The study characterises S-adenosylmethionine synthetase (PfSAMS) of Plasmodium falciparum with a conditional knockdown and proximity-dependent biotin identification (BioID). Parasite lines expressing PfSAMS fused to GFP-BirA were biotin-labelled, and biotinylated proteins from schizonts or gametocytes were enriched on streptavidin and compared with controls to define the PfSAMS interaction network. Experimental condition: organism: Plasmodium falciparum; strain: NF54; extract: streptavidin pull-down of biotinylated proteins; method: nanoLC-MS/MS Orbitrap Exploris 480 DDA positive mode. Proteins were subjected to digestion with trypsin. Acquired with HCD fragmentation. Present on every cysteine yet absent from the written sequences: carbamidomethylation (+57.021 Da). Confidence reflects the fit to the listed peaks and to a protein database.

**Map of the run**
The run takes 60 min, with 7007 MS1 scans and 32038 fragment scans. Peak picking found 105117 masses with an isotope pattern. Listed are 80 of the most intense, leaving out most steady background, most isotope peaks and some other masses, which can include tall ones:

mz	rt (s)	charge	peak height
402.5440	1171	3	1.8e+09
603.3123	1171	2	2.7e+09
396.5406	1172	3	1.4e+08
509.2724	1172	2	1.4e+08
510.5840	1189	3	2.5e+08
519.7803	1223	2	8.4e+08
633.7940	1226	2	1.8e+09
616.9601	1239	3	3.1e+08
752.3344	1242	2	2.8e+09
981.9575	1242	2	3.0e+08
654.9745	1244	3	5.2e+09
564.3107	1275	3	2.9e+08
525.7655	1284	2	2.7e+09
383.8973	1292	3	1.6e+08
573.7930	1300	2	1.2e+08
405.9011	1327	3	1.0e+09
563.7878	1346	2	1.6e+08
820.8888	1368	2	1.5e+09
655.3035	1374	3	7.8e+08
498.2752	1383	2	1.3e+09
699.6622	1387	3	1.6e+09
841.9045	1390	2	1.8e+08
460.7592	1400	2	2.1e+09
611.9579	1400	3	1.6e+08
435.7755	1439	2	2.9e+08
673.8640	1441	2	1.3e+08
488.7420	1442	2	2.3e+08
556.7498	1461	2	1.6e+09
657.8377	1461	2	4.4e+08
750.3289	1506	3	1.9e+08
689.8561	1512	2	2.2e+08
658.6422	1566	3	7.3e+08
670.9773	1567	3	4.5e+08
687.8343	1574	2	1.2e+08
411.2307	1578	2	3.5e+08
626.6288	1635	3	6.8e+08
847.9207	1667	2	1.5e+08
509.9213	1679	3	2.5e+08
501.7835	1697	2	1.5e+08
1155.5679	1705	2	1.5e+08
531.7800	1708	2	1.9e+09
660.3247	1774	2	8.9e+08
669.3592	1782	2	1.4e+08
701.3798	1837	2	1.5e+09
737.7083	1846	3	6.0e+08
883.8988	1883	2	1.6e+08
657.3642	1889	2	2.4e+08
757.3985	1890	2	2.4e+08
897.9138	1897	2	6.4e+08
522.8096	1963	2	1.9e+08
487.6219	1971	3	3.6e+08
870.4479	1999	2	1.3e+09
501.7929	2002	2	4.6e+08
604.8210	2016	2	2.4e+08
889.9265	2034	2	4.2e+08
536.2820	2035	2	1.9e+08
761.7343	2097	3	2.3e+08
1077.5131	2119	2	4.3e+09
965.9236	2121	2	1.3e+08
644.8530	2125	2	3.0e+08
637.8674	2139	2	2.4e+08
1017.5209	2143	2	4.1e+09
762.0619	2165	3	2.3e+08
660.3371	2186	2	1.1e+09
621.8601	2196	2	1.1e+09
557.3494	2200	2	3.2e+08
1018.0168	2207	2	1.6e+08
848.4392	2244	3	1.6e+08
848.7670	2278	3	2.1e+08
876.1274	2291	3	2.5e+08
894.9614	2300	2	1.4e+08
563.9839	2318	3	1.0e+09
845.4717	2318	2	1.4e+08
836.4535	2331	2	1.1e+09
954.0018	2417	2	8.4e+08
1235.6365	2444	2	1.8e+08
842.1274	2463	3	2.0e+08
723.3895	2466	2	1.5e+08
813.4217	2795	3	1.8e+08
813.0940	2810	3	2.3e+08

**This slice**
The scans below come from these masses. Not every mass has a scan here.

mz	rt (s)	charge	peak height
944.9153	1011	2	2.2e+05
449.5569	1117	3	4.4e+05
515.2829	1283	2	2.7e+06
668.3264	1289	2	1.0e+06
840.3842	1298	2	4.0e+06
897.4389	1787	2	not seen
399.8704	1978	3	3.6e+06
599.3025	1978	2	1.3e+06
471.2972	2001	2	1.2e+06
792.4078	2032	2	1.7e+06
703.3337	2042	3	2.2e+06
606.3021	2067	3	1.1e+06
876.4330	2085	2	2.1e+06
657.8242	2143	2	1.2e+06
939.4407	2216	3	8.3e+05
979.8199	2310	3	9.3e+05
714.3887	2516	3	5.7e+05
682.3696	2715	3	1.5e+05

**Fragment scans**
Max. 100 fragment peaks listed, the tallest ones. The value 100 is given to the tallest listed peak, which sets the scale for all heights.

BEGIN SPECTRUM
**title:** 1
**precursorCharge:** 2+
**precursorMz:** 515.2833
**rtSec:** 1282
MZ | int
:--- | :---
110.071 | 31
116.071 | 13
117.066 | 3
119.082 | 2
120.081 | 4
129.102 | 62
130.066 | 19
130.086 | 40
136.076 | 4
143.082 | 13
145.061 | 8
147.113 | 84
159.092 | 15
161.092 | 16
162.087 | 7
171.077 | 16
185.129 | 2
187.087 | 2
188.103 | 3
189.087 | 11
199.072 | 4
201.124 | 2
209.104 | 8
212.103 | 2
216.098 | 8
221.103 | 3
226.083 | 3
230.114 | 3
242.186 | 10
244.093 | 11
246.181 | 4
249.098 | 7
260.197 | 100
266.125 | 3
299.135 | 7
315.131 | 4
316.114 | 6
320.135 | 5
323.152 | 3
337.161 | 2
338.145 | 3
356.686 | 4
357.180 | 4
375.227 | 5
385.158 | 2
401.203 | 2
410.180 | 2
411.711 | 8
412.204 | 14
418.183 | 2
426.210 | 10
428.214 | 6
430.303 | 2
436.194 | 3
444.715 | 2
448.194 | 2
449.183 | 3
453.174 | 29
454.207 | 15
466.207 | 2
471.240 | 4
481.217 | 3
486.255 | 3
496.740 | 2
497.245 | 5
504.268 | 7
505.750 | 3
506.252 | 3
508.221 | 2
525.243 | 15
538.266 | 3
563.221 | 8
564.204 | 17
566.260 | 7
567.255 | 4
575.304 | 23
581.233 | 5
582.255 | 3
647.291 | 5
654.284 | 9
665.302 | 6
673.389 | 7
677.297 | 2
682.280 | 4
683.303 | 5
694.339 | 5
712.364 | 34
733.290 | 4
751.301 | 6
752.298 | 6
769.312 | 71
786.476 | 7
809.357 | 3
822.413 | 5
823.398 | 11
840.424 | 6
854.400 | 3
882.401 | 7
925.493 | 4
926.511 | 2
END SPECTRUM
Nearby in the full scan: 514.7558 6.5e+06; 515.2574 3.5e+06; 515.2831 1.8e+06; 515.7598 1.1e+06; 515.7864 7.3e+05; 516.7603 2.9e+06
Ions assigned: 129.102 = y1-H2O | 130.086 = y1-NH3 | 147.113 = y1 | 216.098 = a2 | 226.083 = b2-H2O | 244.093 = b2 | 246.181 = y2 | 357.180 = b3 | 430.303 = y4 | 582.255 = b5-H2O | 673.389 = y6 | 786.476 = y7
Leading candidate: NEINEAIVK - 60%; alternatively none of these - 40%

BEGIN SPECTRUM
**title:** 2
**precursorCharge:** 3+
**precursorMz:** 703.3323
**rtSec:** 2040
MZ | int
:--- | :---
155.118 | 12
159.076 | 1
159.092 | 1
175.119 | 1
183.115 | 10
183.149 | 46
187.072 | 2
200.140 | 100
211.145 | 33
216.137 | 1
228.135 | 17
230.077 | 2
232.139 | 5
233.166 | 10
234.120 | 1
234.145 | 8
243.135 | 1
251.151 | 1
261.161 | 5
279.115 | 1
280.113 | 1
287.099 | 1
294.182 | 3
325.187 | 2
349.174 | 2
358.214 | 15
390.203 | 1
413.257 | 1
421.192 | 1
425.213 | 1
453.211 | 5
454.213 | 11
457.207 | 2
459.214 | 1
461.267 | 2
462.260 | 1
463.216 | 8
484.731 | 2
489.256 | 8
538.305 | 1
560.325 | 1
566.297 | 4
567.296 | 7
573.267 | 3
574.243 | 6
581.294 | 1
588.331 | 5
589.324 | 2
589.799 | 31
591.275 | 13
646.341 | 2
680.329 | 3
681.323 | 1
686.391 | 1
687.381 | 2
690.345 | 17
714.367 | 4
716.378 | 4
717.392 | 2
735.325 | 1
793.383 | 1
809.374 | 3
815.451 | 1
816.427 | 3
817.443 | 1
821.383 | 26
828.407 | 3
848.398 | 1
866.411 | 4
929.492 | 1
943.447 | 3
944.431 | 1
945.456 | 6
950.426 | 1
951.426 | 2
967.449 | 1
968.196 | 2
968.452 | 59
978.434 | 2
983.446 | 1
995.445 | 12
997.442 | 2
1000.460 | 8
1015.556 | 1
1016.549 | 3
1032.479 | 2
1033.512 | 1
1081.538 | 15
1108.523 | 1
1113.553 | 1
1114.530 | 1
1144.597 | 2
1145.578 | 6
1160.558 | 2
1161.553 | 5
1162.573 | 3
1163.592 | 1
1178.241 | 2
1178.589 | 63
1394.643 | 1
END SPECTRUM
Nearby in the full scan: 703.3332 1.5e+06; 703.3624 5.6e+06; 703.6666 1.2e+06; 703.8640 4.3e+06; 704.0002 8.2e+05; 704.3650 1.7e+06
Ions assigned: 294.182 = y2 | 349.174 = y5-NH3++ | 425.213 = a4 | 453.211 = b4 | 454.213 = y3 | 463.216 = y7-H2O++ | 566.297 = b5 | 567.296 = y4 | 680.329 = b6 | 714.367 = y5 | 809.374 = b7 | 828.407 = y6 | 848.398 = b8-H2O | 866.411 = b8 | 943.447 = y7 | 967.449 = a9 | 978.434 = b9-NH3 | 983.446 = y8-NH3 | 995.445 = b9 | 1000.460 = y8 | 1108.523 = b10 | 1113.553 = y9 | 1394.643 = b13
Leading candidate: SDIHINEGELGDNFICFK - 90%
Apparently also in the isolation window: NIPLFMVQNDSK (2+, m/z 703.36): 228.135 = b2 | 234.145 = y2 | 325.187 = b3 | 591.275 = y5 | 690.345 = y6 | 716.378 = b6 | 815.451 = b7 | 821.383 = y7 | 968.452 = y8 | 1081.538 = y9 | 1178.589 = y10

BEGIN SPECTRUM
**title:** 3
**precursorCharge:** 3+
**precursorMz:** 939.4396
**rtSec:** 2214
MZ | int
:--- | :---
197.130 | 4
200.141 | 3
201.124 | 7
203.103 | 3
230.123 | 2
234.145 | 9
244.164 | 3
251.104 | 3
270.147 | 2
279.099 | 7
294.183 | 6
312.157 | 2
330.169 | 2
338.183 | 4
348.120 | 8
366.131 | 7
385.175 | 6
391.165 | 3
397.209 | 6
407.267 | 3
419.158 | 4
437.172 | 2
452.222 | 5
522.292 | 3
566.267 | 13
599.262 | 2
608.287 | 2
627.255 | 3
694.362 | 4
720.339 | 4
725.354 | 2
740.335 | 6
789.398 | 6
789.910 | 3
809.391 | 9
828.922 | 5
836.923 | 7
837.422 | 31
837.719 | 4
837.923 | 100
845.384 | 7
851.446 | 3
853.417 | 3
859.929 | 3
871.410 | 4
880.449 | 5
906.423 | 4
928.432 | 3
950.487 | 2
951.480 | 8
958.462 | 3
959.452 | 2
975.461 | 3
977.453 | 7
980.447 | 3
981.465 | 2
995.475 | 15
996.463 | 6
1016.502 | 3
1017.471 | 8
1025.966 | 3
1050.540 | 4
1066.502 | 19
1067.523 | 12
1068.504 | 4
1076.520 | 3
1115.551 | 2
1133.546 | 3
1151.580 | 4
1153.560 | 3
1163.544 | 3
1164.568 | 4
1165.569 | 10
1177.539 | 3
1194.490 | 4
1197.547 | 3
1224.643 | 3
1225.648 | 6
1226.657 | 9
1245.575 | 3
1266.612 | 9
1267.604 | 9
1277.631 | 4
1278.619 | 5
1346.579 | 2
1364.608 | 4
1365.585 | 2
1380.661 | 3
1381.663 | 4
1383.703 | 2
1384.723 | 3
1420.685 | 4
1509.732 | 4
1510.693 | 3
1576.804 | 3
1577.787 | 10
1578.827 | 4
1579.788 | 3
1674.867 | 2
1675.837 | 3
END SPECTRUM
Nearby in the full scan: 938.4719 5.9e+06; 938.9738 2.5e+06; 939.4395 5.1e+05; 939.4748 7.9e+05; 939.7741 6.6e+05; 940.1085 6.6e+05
Ions assigned: none made
Leading candidate: unknown

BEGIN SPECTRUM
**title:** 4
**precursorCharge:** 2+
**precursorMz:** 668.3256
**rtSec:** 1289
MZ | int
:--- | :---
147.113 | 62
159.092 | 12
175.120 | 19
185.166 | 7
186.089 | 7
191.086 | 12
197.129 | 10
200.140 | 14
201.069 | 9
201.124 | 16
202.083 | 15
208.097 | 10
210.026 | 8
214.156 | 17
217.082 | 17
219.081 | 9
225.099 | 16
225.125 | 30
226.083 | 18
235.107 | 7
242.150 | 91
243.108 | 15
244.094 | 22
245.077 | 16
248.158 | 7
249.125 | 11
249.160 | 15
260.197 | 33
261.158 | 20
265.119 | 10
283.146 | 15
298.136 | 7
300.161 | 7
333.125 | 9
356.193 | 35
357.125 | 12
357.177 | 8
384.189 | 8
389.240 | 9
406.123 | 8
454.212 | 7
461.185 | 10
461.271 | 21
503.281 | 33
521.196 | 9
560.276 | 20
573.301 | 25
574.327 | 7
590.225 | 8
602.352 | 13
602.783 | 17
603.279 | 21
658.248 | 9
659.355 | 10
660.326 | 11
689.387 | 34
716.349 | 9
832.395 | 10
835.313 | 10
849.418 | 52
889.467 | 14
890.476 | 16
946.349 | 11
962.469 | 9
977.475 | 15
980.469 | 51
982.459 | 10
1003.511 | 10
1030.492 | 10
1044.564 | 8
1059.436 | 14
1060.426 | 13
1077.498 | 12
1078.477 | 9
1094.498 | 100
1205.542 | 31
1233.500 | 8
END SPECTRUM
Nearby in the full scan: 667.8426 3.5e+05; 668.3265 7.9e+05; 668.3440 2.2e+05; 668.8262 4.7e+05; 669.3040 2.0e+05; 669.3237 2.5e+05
Ions assigned: 147.113 = y1 | 214.156 = a2 | 225.125 = b2-NH3 | 226.083 = NE-H2O internal | 242.150 = b2 | 243.108 = QN internal | 244.094 = NE internal | 260.197 = y2 | 356.193 = b3 | 357.177 = NEI internal | 389.240 = y3 | 406.123 = NMC internal | 461.185 = CSVN internal | 503.281 = y4 | 602.352 = y5 | 602.783 = y10-H2O++ | 603.279 = y10-H2O++ isotope | 689.387 = y6 | 832.395 = y7-NH3 | 849.418 = y7 | 1094.498 = y9
Leading candidate: IQNMCSVNEIK - 99%

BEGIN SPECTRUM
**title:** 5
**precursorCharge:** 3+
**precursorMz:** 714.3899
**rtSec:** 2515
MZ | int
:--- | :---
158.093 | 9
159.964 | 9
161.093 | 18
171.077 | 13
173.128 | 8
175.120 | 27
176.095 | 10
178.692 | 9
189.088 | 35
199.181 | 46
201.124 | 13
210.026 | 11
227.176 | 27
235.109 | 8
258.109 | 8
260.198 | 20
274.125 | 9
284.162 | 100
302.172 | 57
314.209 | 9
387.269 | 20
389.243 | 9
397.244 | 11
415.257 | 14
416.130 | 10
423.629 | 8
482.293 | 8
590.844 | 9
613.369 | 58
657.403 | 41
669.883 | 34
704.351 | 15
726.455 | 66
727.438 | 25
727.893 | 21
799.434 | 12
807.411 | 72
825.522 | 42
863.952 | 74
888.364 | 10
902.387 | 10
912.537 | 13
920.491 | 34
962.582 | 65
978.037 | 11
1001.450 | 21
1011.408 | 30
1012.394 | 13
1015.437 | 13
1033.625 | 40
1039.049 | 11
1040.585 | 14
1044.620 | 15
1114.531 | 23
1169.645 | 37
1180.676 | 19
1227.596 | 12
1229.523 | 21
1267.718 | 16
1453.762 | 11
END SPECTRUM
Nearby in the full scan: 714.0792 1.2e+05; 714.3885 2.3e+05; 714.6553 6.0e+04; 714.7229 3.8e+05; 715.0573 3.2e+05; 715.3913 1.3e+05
Ions assigned: 158.093 = y1-NH3 | 161.093 = a2 | 171.077 = b2-H2O | 173.128 = SI-CO internal | 175.120 = y1 | 189.088 = b2 | 199.181 = II-CO internal | 201.124 = SI internal | 227.176 = II internal | 235.109 = SF internal | 274.125 = LC internal | 284.162 = b3-H2O | 302.172 = b3 | 314.209 = SII internal | 387.269 = y3 | 397.244 = b4-H2O | 415.257 = b4 | 590.844 = y10++ | 613.369 = y5 | 669.883 = y12++ | 726.455 = y6 | 807.411 = y14++ | 825.522 = y7 | 863.952 = y15++ | 920.491 = y16++ | 962.582 = y8 | 1033.625 = y9 | 1180.676 = y10 | 1267.718 = y11
Leading candidate: TSIILCDASFAHVLPELVR - 99%

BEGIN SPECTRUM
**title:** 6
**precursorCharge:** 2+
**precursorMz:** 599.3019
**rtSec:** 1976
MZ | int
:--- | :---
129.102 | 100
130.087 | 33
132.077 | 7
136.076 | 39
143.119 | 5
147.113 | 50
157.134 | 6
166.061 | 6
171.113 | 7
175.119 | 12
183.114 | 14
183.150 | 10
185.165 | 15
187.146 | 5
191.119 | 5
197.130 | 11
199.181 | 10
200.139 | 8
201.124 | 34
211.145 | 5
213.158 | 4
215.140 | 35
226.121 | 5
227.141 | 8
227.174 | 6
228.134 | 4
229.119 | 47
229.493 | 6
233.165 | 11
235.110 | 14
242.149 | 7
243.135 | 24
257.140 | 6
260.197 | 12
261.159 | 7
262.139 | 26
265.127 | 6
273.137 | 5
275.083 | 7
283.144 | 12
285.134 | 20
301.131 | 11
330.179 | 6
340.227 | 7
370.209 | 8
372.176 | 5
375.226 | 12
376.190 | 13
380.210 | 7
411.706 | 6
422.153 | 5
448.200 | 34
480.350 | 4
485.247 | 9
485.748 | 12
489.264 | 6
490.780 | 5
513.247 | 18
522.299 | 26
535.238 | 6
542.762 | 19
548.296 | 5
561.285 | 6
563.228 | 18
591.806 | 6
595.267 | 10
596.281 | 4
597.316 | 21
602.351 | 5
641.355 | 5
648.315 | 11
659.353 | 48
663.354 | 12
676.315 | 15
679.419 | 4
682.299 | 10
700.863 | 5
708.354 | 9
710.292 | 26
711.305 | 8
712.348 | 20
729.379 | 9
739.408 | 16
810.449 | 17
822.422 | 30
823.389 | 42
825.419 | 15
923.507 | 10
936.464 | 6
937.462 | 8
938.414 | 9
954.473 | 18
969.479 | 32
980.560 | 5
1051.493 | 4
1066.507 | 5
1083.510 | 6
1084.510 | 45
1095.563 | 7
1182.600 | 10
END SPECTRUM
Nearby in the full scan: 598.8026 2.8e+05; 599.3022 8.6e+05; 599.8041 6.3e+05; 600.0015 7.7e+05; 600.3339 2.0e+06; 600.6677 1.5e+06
Ions assigned: 129.102 = y1-H2O | 130.087 = y1-NH3 | 136.076 = imm Y | 147.113 = y1 | 201.124 = a2 | 229.119 = b2 | 262.139 = y2 | 330.179 = y5++ | 375.226 = y3 | 376.190 = b3 | 411.706 = y6++ | 448.200 = FYH internal | 485.247 = y7++ | 513.247 = HFID internal | 522.299 = y4 | 542.762 = y8++ | 561.285 = YHFI internal | 563.228 = DFYH internal | 595.267 = FYHF internal | 648.315 = a5 | 659.353 = y5 | 676.315 = b5 | 822.422 = y6 | 823.389 = b6 | 936.464 = b7 | 969.479 = y7 | 1051.493 = b8 | 1066.507 = y8-H2O | 1084.510 = y8
Leading candidate: IDFYHFIDK - 99%

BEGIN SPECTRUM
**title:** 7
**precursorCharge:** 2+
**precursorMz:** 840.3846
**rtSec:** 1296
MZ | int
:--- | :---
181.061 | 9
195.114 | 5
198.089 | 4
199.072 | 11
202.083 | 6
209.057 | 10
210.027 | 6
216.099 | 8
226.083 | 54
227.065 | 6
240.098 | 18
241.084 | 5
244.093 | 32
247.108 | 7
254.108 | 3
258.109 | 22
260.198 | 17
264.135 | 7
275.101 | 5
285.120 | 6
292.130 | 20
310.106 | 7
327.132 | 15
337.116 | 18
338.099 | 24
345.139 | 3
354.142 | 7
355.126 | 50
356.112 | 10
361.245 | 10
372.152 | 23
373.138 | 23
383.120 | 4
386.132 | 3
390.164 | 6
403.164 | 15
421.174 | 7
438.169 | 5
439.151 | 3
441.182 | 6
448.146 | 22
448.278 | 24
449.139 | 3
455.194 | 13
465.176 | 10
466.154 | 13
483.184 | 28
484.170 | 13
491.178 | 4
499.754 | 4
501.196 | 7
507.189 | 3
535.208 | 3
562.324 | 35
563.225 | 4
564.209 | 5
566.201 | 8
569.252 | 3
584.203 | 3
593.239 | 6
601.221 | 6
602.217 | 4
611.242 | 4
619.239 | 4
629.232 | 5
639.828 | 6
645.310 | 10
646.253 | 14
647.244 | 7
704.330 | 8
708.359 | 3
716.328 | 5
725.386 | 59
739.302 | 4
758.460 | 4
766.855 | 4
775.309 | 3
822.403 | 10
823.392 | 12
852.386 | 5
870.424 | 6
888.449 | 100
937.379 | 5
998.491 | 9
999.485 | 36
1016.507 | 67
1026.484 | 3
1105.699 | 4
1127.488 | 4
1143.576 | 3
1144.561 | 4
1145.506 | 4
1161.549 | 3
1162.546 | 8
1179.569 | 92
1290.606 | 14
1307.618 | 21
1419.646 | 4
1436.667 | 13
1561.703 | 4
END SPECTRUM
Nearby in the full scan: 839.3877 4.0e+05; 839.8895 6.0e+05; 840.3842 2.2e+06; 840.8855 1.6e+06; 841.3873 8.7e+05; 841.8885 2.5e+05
Ions assigned: 202.083 = NS internal | 216.099 = a2 | 226.083 = b2-H2O | 227.065 = b2-NH3 | 240.098 = EQ-H2O internal | 244.093 = b2 | 258.109 = EQ internal | 260.198 = y2 | 264.135 = QY-CO internal | 292.130 = QY internal | 345.139 = a3 | 354.142 = NEQ-H2O internal | 355.126 = b3-H2O | 356.112 = b3-NH3 | 361.245 = y3 | 372.152 = NEQ internal | 373.138 = b3 | 403.164 = EQY-H2O internal | 421.174 = EQY internal | 448.278 = y4 | 455.194 = YQY internal | 483.184 = b4-H2O | 484.170 = b4-NH3 | 499.754 = y8-H2O++ | 501.196 = b4 | 562.324 = y5 | 645.310 = y10-H2O++ | 646.253 = b5-H2O | 708.359 = y6-NH3 | 725.386 = y6 | 766.855 = y12-H2O++ | 888.449 = y7 | 937.379 = b7-H2O | 998.491 = y8-H2O | 999.485 = y8-NH3 | 1016.507 = y8 | 1162.546 = y9-NH3 | 1179.569 = y9 | 1290.606 = y10-NH3 | 1307.618 = y10 | 1419.646 = y11-NH3 | 1436.667 = y11
Leading candidate: ENEQYQYYNSTIK - 99%

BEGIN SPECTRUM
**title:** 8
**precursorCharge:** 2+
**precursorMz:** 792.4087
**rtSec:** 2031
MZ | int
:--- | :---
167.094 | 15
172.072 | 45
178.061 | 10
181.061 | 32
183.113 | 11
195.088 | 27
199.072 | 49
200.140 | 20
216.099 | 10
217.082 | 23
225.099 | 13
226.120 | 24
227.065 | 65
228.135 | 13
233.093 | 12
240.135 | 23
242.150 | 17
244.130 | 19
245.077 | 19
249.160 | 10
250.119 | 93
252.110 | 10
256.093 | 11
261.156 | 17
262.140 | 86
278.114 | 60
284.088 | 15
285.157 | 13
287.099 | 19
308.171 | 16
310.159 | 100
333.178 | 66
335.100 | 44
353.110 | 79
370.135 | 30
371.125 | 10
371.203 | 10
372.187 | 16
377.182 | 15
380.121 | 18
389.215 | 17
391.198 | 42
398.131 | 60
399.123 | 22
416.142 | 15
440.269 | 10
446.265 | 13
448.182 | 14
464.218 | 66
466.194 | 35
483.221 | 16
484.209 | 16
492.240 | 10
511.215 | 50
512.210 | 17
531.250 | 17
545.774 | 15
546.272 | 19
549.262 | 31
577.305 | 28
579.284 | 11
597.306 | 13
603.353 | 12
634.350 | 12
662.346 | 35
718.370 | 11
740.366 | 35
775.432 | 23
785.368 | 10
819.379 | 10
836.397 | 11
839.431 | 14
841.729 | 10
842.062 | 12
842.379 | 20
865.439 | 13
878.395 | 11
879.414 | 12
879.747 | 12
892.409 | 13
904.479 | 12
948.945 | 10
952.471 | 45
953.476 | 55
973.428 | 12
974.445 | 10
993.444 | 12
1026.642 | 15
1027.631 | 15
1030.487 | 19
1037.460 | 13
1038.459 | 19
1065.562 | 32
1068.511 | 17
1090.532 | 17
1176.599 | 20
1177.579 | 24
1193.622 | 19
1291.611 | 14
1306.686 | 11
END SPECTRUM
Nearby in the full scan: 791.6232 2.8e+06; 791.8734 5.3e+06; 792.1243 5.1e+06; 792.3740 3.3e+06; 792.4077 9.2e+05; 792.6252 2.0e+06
Ions assigned: 244.130 = y2-NH3 | 250.119 = a2 | 261.156 = y2 | 278.114 = b2 | 371.203 = y3-H2O | 372.187 = y3-NH3 | 389.215 = y3 | 391.198 = b3 | 597.306 = y10++ | 603.353 = y5 | 718.370 = y6 | 865.439 = y7 | 952.471 = y8 | 1065.562 = y9 | 1176.599 = y10-NH3 | 1177.579 = b10-H2O | 1193.622 = y10 | 1306.686 = y11
Leading candidate: NYLQLSFDTIQNK - 99%

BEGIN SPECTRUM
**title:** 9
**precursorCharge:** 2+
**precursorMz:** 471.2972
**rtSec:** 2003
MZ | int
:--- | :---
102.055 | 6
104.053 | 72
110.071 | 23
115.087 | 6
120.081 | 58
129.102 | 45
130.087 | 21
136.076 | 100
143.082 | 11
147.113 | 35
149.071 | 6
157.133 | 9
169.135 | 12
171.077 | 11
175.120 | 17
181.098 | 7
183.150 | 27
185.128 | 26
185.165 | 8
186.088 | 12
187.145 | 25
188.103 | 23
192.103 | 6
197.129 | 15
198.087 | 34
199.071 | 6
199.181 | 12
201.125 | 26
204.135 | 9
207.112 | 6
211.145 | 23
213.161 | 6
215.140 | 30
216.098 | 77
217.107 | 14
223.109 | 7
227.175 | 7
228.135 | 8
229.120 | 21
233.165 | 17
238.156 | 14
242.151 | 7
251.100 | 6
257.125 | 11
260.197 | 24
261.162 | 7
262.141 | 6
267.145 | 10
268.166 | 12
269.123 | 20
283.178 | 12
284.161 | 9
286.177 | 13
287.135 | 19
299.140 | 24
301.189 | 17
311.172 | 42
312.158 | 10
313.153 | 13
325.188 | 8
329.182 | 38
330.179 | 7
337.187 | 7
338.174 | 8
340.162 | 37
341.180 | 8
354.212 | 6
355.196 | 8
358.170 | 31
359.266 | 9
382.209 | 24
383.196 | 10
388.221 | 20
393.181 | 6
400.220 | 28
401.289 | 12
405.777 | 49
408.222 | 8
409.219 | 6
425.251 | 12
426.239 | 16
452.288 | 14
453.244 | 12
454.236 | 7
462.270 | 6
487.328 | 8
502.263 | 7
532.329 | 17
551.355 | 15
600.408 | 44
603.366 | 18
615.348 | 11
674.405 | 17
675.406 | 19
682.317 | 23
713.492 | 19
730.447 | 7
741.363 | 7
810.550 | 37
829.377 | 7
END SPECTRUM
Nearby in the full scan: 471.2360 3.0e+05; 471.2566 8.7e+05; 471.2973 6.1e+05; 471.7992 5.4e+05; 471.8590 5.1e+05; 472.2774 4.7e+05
Ions assigned: 104.053 = imm M | 129.102 = y1-H2O | 130.087 = y1-NH3 | 147.113 = y1 | 260.197 = y2 | 359.266 = y3 | 405.777 = y7++ | 487.328 = y4 | 600.408 = y5 | 713.492 = y6 | 810.550 = y7
Leading candidate: MPIIQVLK - 99%

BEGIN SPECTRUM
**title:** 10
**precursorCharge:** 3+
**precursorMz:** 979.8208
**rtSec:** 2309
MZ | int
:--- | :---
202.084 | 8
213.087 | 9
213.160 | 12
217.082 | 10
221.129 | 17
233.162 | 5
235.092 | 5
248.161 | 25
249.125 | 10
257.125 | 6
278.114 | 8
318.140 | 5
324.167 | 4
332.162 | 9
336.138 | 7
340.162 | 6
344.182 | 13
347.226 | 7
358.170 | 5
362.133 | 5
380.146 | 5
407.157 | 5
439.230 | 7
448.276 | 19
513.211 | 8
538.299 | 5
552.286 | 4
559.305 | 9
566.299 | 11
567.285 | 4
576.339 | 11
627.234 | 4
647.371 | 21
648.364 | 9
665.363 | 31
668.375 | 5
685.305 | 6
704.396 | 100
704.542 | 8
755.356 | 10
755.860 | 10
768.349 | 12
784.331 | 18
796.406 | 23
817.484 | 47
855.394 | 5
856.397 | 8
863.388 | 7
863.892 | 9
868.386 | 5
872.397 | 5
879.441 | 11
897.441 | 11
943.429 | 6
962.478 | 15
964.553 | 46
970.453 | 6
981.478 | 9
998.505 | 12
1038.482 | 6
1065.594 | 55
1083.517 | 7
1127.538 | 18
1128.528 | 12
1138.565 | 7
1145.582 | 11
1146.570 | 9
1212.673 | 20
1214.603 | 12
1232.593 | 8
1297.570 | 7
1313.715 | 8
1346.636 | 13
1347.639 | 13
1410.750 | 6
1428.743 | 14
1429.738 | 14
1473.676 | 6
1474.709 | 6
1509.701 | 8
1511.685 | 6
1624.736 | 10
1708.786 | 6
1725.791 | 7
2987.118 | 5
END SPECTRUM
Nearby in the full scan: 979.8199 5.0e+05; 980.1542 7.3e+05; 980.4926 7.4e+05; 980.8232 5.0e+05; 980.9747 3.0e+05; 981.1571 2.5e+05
Ions assigned: 202.084 = SN internal | 213.160 = b2 | 217.082 = ES internal | 221.129 = TF-CO internal | 248.161 = y2 | 249.125 = TF internal | 257.125 = GAQ internal | 278.114 = NY internal | 324.167 = SHV internal | 332.162 = VMT internal | 344.182 = y7-NH3++ | 347.226 = y3 | 362.133 = YDT-H2O internal | 380.146 = YDT internal | 448.276 = y4 | 538.299 = a5 | 559.305 = y5-NH3 | 566.299 = b5 | 576.339 = y5 | 647.371 = y6 | 648.364 = y12-H2O++ | 665.363 = b6 | 704.396 = y7 | 755.356 = b13++ | 755.860 = b13++ isotope | 796.406 = b7 | 817.484 = y8 | 863.388 = b15++ | 863.892 = b15++ isotope | 879.441 = b8-H2O | 897.441 = b8 | 964.553 = y9 | 998.505 = b9 | 1065.594 = y10 | 1127.538 = b10-H2O | 1128.528 = y20-NH3++ | 1145.582 = b10 | 1212.673 = y11 | 1214.603 = b11-H2O | 1232.593 = b11 | 1313.715 = y12 | 1346.636 = b12 | 1347.639 = b12 isotope | 1410.750 = y13-H2O | 1428.743 = y13 | 1429.738 = y13 isotope | 1509.701 = b13 | 1624.736 = b14 | 1708.786 = b15-NH3 | 1725.791 = b15
Leading candidate: IVESHVMTTFSNYDTFTFLGAQTVTK - 99%

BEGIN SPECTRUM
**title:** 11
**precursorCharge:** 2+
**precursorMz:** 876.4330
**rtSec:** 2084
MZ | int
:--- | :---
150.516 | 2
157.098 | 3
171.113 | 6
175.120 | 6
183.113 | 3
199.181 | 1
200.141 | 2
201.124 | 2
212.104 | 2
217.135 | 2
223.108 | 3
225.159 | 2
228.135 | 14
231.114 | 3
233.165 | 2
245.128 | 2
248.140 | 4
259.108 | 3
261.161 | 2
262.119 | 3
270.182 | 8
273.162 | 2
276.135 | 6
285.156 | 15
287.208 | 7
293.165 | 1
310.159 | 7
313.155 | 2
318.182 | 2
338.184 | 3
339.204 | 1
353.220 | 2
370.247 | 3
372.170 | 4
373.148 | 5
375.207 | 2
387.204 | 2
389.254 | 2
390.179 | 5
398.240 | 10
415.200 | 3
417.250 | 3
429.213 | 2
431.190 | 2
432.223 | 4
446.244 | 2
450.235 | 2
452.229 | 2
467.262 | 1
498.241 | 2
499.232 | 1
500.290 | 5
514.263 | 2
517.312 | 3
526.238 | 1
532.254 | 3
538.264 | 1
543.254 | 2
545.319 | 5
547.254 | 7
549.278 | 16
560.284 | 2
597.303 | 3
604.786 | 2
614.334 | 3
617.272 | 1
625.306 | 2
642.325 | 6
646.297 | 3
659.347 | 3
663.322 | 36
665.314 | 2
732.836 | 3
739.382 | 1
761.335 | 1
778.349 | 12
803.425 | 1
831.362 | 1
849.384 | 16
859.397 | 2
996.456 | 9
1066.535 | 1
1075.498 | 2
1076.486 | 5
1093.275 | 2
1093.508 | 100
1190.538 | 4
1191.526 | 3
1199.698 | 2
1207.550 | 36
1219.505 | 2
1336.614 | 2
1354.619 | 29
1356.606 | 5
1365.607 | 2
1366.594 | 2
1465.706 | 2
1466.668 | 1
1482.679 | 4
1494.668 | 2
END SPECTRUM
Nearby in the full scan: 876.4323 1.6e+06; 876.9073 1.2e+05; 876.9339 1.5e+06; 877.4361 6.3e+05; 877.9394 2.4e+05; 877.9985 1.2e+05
Ions assigned: 157.098 = GV internal | 171.113 = b2 | 175.120 = y1 | 200.141 = VQ-CO internal | 212.104 = NP internal | 217.135 = PF-CO internal | 228.135 = VQ internal | 245.128 = PF internal | 248.140 = QF-CO internal | 262.119 = FN internal | 270.182 = b3 | 276.135 = QF internal | 285.156 = GVQ internal | 338.184 = y2 | 370.247 = a4 | 390.179 = QFN internal | 398.240 = b4 | 431.190 = PFAD internal | 432.223 = GVQF internal | 452.229 = y3 | 532.254 = y4-NH3 | 547.254 = y9++ | 549.278 = y4 | 642.325 = b6-NH3 | 646.297 = y5-NH3 | 659.347 = b6 | 663.322 = y5 | 732.836 = y12-H2O++ | 739.382 = b7-NH3 | 778.349 = y6 | 849.384 = y7 | 996.456 = y8 | 1075.498 = y9-H2O | 1076.486 = y9-NH3 | 1093.508 = y9 | 1207.550 = y10 | 1336.614 = y11-H2O | 1354.619 = y11 | 1482.679 = y12
Leading candidate: LGVQFNPFADNPNYR - 99%

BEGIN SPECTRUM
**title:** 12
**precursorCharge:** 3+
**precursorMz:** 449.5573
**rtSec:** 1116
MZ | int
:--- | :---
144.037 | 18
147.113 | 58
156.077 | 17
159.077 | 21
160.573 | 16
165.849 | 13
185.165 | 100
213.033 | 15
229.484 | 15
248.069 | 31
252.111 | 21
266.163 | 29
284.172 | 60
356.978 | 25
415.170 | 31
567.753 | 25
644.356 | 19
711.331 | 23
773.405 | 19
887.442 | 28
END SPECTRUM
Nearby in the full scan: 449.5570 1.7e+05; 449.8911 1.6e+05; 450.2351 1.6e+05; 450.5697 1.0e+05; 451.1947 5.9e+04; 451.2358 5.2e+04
Ions assigned: 147.113 = y1 | 185.165 = a2 | 248.069 = SC internal | 266.163 = y2-H2O | 284.172 = y2 | 567.753 = y9++ | 644.356 = y5 | 773.405 = y6 | 887.442 = y7
Leading candidate: VISCNENFVHK - 99%

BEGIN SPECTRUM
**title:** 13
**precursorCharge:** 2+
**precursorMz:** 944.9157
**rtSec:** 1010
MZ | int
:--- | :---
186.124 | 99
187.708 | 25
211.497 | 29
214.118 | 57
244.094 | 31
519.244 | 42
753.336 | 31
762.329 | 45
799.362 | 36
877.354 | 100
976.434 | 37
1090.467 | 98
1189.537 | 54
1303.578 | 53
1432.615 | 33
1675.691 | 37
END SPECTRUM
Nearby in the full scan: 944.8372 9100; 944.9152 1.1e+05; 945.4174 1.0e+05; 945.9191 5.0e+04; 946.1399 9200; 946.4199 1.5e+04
Ions assigned: 186.124 = a2 | 214.118 = b2 | 244.094 = NE internal | 519.244 = y4 | 762.329 = y6 | 799.362 = b7 | 877.354 = y7 | 976.434 = y8 | 1090.467 = y9 | 1189.537 = y10 | 1303.578 = y11 | 1432.615 = y12 | 1675.691 = y14
Leading candidate: NVNEENVNVDQDNEEK - 99%

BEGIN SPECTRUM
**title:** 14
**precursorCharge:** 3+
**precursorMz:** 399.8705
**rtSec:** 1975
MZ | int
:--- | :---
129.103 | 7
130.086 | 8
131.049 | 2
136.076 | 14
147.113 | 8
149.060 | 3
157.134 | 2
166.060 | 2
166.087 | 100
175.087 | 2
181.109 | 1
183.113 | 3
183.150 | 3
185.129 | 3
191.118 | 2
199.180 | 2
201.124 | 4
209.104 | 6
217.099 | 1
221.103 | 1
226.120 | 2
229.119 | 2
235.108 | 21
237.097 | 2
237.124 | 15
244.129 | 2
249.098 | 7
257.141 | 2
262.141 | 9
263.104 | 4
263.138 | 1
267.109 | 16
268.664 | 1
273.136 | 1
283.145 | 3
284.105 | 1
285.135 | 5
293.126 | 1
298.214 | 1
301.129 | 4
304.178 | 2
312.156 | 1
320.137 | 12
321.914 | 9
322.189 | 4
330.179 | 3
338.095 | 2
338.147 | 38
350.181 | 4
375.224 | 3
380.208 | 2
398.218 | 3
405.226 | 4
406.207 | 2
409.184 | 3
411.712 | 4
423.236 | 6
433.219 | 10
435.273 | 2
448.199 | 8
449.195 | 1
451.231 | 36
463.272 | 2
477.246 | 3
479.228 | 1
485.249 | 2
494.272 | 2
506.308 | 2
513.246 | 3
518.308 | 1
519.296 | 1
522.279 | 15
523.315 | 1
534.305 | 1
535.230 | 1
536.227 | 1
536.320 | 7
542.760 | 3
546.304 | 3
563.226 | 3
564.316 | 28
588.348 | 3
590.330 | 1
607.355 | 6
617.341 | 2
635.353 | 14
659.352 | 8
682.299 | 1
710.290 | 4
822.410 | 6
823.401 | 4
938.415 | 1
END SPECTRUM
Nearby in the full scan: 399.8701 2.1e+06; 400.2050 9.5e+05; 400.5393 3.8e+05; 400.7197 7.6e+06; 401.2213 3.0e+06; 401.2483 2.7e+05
The same neutral mass as scan 6, at another charge and at about the same time. Shared peaks include scan 6's y2, y3, y5, y5++, y6, y6++, y7++ and y8++.
Ions assigned: 129.103 = y1-H2O | 130.086 = y1-NH3 | 136.076 = imm Y | 147.113 = y1 | 201.124 = a2 | 229.119 = b2 | 244.129 = y2-H2O | 262.141 = y2 | 330.179 = y5++ | 375.224 = y3 | 411.712 = y6++ | 485.249 = y7++ | 542.760 = y8++ | 659.352 = y5 | 822.410 = y6
Leading candidate: IDFYHFIDK - 90%

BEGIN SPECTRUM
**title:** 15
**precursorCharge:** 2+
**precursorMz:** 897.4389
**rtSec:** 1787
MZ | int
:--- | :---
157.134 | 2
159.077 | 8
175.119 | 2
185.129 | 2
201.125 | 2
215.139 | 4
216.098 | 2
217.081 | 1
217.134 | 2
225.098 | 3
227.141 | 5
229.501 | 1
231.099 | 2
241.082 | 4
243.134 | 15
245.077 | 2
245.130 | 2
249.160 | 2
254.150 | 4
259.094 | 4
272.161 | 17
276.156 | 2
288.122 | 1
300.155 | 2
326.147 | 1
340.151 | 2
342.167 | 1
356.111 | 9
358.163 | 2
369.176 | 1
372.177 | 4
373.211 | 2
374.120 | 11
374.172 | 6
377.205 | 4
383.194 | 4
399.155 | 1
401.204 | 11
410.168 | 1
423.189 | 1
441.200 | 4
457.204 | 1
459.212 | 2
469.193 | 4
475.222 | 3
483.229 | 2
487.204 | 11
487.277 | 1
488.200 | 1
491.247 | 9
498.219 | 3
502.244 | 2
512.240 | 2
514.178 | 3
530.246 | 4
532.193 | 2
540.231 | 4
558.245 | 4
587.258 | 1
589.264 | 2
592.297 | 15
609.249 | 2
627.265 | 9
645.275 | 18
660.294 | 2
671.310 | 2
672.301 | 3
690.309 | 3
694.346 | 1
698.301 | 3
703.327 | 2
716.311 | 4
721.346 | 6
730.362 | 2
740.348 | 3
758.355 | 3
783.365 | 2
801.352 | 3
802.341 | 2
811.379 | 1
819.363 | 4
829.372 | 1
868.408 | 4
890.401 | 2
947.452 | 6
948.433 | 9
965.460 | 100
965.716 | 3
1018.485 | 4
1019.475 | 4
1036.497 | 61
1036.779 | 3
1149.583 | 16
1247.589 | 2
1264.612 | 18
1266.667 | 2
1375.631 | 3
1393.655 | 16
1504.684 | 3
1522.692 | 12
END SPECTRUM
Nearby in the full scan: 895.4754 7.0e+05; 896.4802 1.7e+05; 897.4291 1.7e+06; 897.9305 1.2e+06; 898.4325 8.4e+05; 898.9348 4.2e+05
Ions assigned: 157.134 = AI-CO internal | 159.077 = b2 | 185.129 = AI internal | 215.139 = IE-CO internal | 216.098 = TN internal | 217.081 = ED-CO internal | 217.134 = PF-CO internal | 231.099 = ET internal | 241.082 = EE-H2O internal | 243.134 = IE internal | 245.077 = ED internal | 245.130 = PF internal | 254.150 = b3-H2O | 259.094 = EE internal | 272.161 = b3 | 276.156 = y2 | 300.155 = DIA internal | 340.151 = EDI-H2O internal | 356.111 = EED-H2O internal | 358.163 = EDI internal | 372.177 = IEE internal | 373.211 = a4 | 374.120 = EED internal | 374.172 = PFE internal | 377.205 = y3 | 383.194 = b4-H2O | 401.204 = b4 | 475.222 = PFET internal | 483.229 = y8++ | 487.204 = IEED internal | 491.247 = y4 | 512.240 = b5-H2O | 530.246 = b5 | 589.264 = PFETN internal | 592.297 = y5 | 627.265 = b6-H2O | 645.275 = b6 | 690.309 = PFETNT internal | 703.327 = y6-H2O | 721.346 = y6 | 730.362 = a7 | 740.348 = b7-H2O | 758.355 = b7 | 811.379 = b8-H2O | 868.408 = y7 | 947.452 = y8-H2O | 948.433 = y8-NH3 | 965.460 = y8 | 1018.485 = y9-H2O | 1019.475 = y9-NH3 | 1036.497 = y9 | 1149.583 = y10 | 1247.589 = y11-NH3 | 1264.612 = y11 | 1375.631 = y12-H2O | 1393.655 = y12 | 1504.684 = y13-H2O | 1522.692 = y13
Leading candidate: SAIEEDIAPFETNTEK - 90%

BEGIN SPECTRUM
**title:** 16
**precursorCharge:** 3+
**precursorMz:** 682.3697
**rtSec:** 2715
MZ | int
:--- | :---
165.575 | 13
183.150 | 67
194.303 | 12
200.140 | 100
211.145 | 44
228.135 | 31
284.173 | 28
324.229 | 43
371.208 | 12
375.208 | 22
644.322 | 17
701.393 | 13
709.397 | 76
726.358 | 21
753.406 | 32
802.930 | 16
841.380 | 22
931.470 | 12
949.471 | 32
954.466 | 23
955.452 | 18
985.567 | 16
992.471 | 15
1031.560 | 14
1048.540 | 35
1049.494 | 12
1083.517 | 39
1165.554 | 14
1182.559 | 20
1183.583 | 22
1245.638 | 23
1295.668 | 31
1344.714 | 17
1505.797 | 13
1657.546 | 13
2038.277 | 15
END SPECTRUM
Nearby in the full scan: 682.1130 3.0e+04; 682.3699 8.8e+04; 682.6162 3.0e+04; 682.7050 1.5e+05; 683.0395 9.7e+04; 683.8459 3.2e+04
Ions assigned: 200.140 = a2 | 228.135 = b2 | 284.173 = y2 | 375.208 = b3 | 701.393 = b6 | 709.397 = y6 | 1245.638 = y10 | 1344.714 = y11
Leading candidate: NIFLNVVMEYIPQTVHK - 90%

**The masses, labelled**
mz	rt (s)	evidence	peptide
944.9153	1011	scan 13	NVNEENVNVDQDNEEK
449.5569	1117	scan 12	VISCNENFVHK
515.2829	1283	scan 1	NEINEAIVK (uncertain)
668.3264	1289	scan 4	IQNMCSVNEIK
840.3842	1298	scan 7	ENEQYQYYNSTIK
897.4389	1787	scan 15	SAIEEDIAPFETNTEK
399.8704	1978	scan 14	IDFYHFIDK
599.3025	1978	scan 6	IDFYHFIDK
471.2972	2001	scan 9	MPIIQVLK
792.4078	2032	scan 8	NYLQLSFDTIQNK
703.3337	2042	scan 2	SDIHINEGELGDNFICFK
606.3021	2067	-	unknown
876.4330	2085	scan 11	LGVQFNPFADNPNYR
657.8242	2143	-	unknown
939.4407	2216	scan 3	unknown
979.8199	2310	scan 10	IVESHVMTTFSNYDTFTFLGAQTVTK
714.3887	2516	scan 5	TSIILCDASFAHVLPELVR
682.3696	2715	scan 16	NIFLNVVMEYIPQTVHK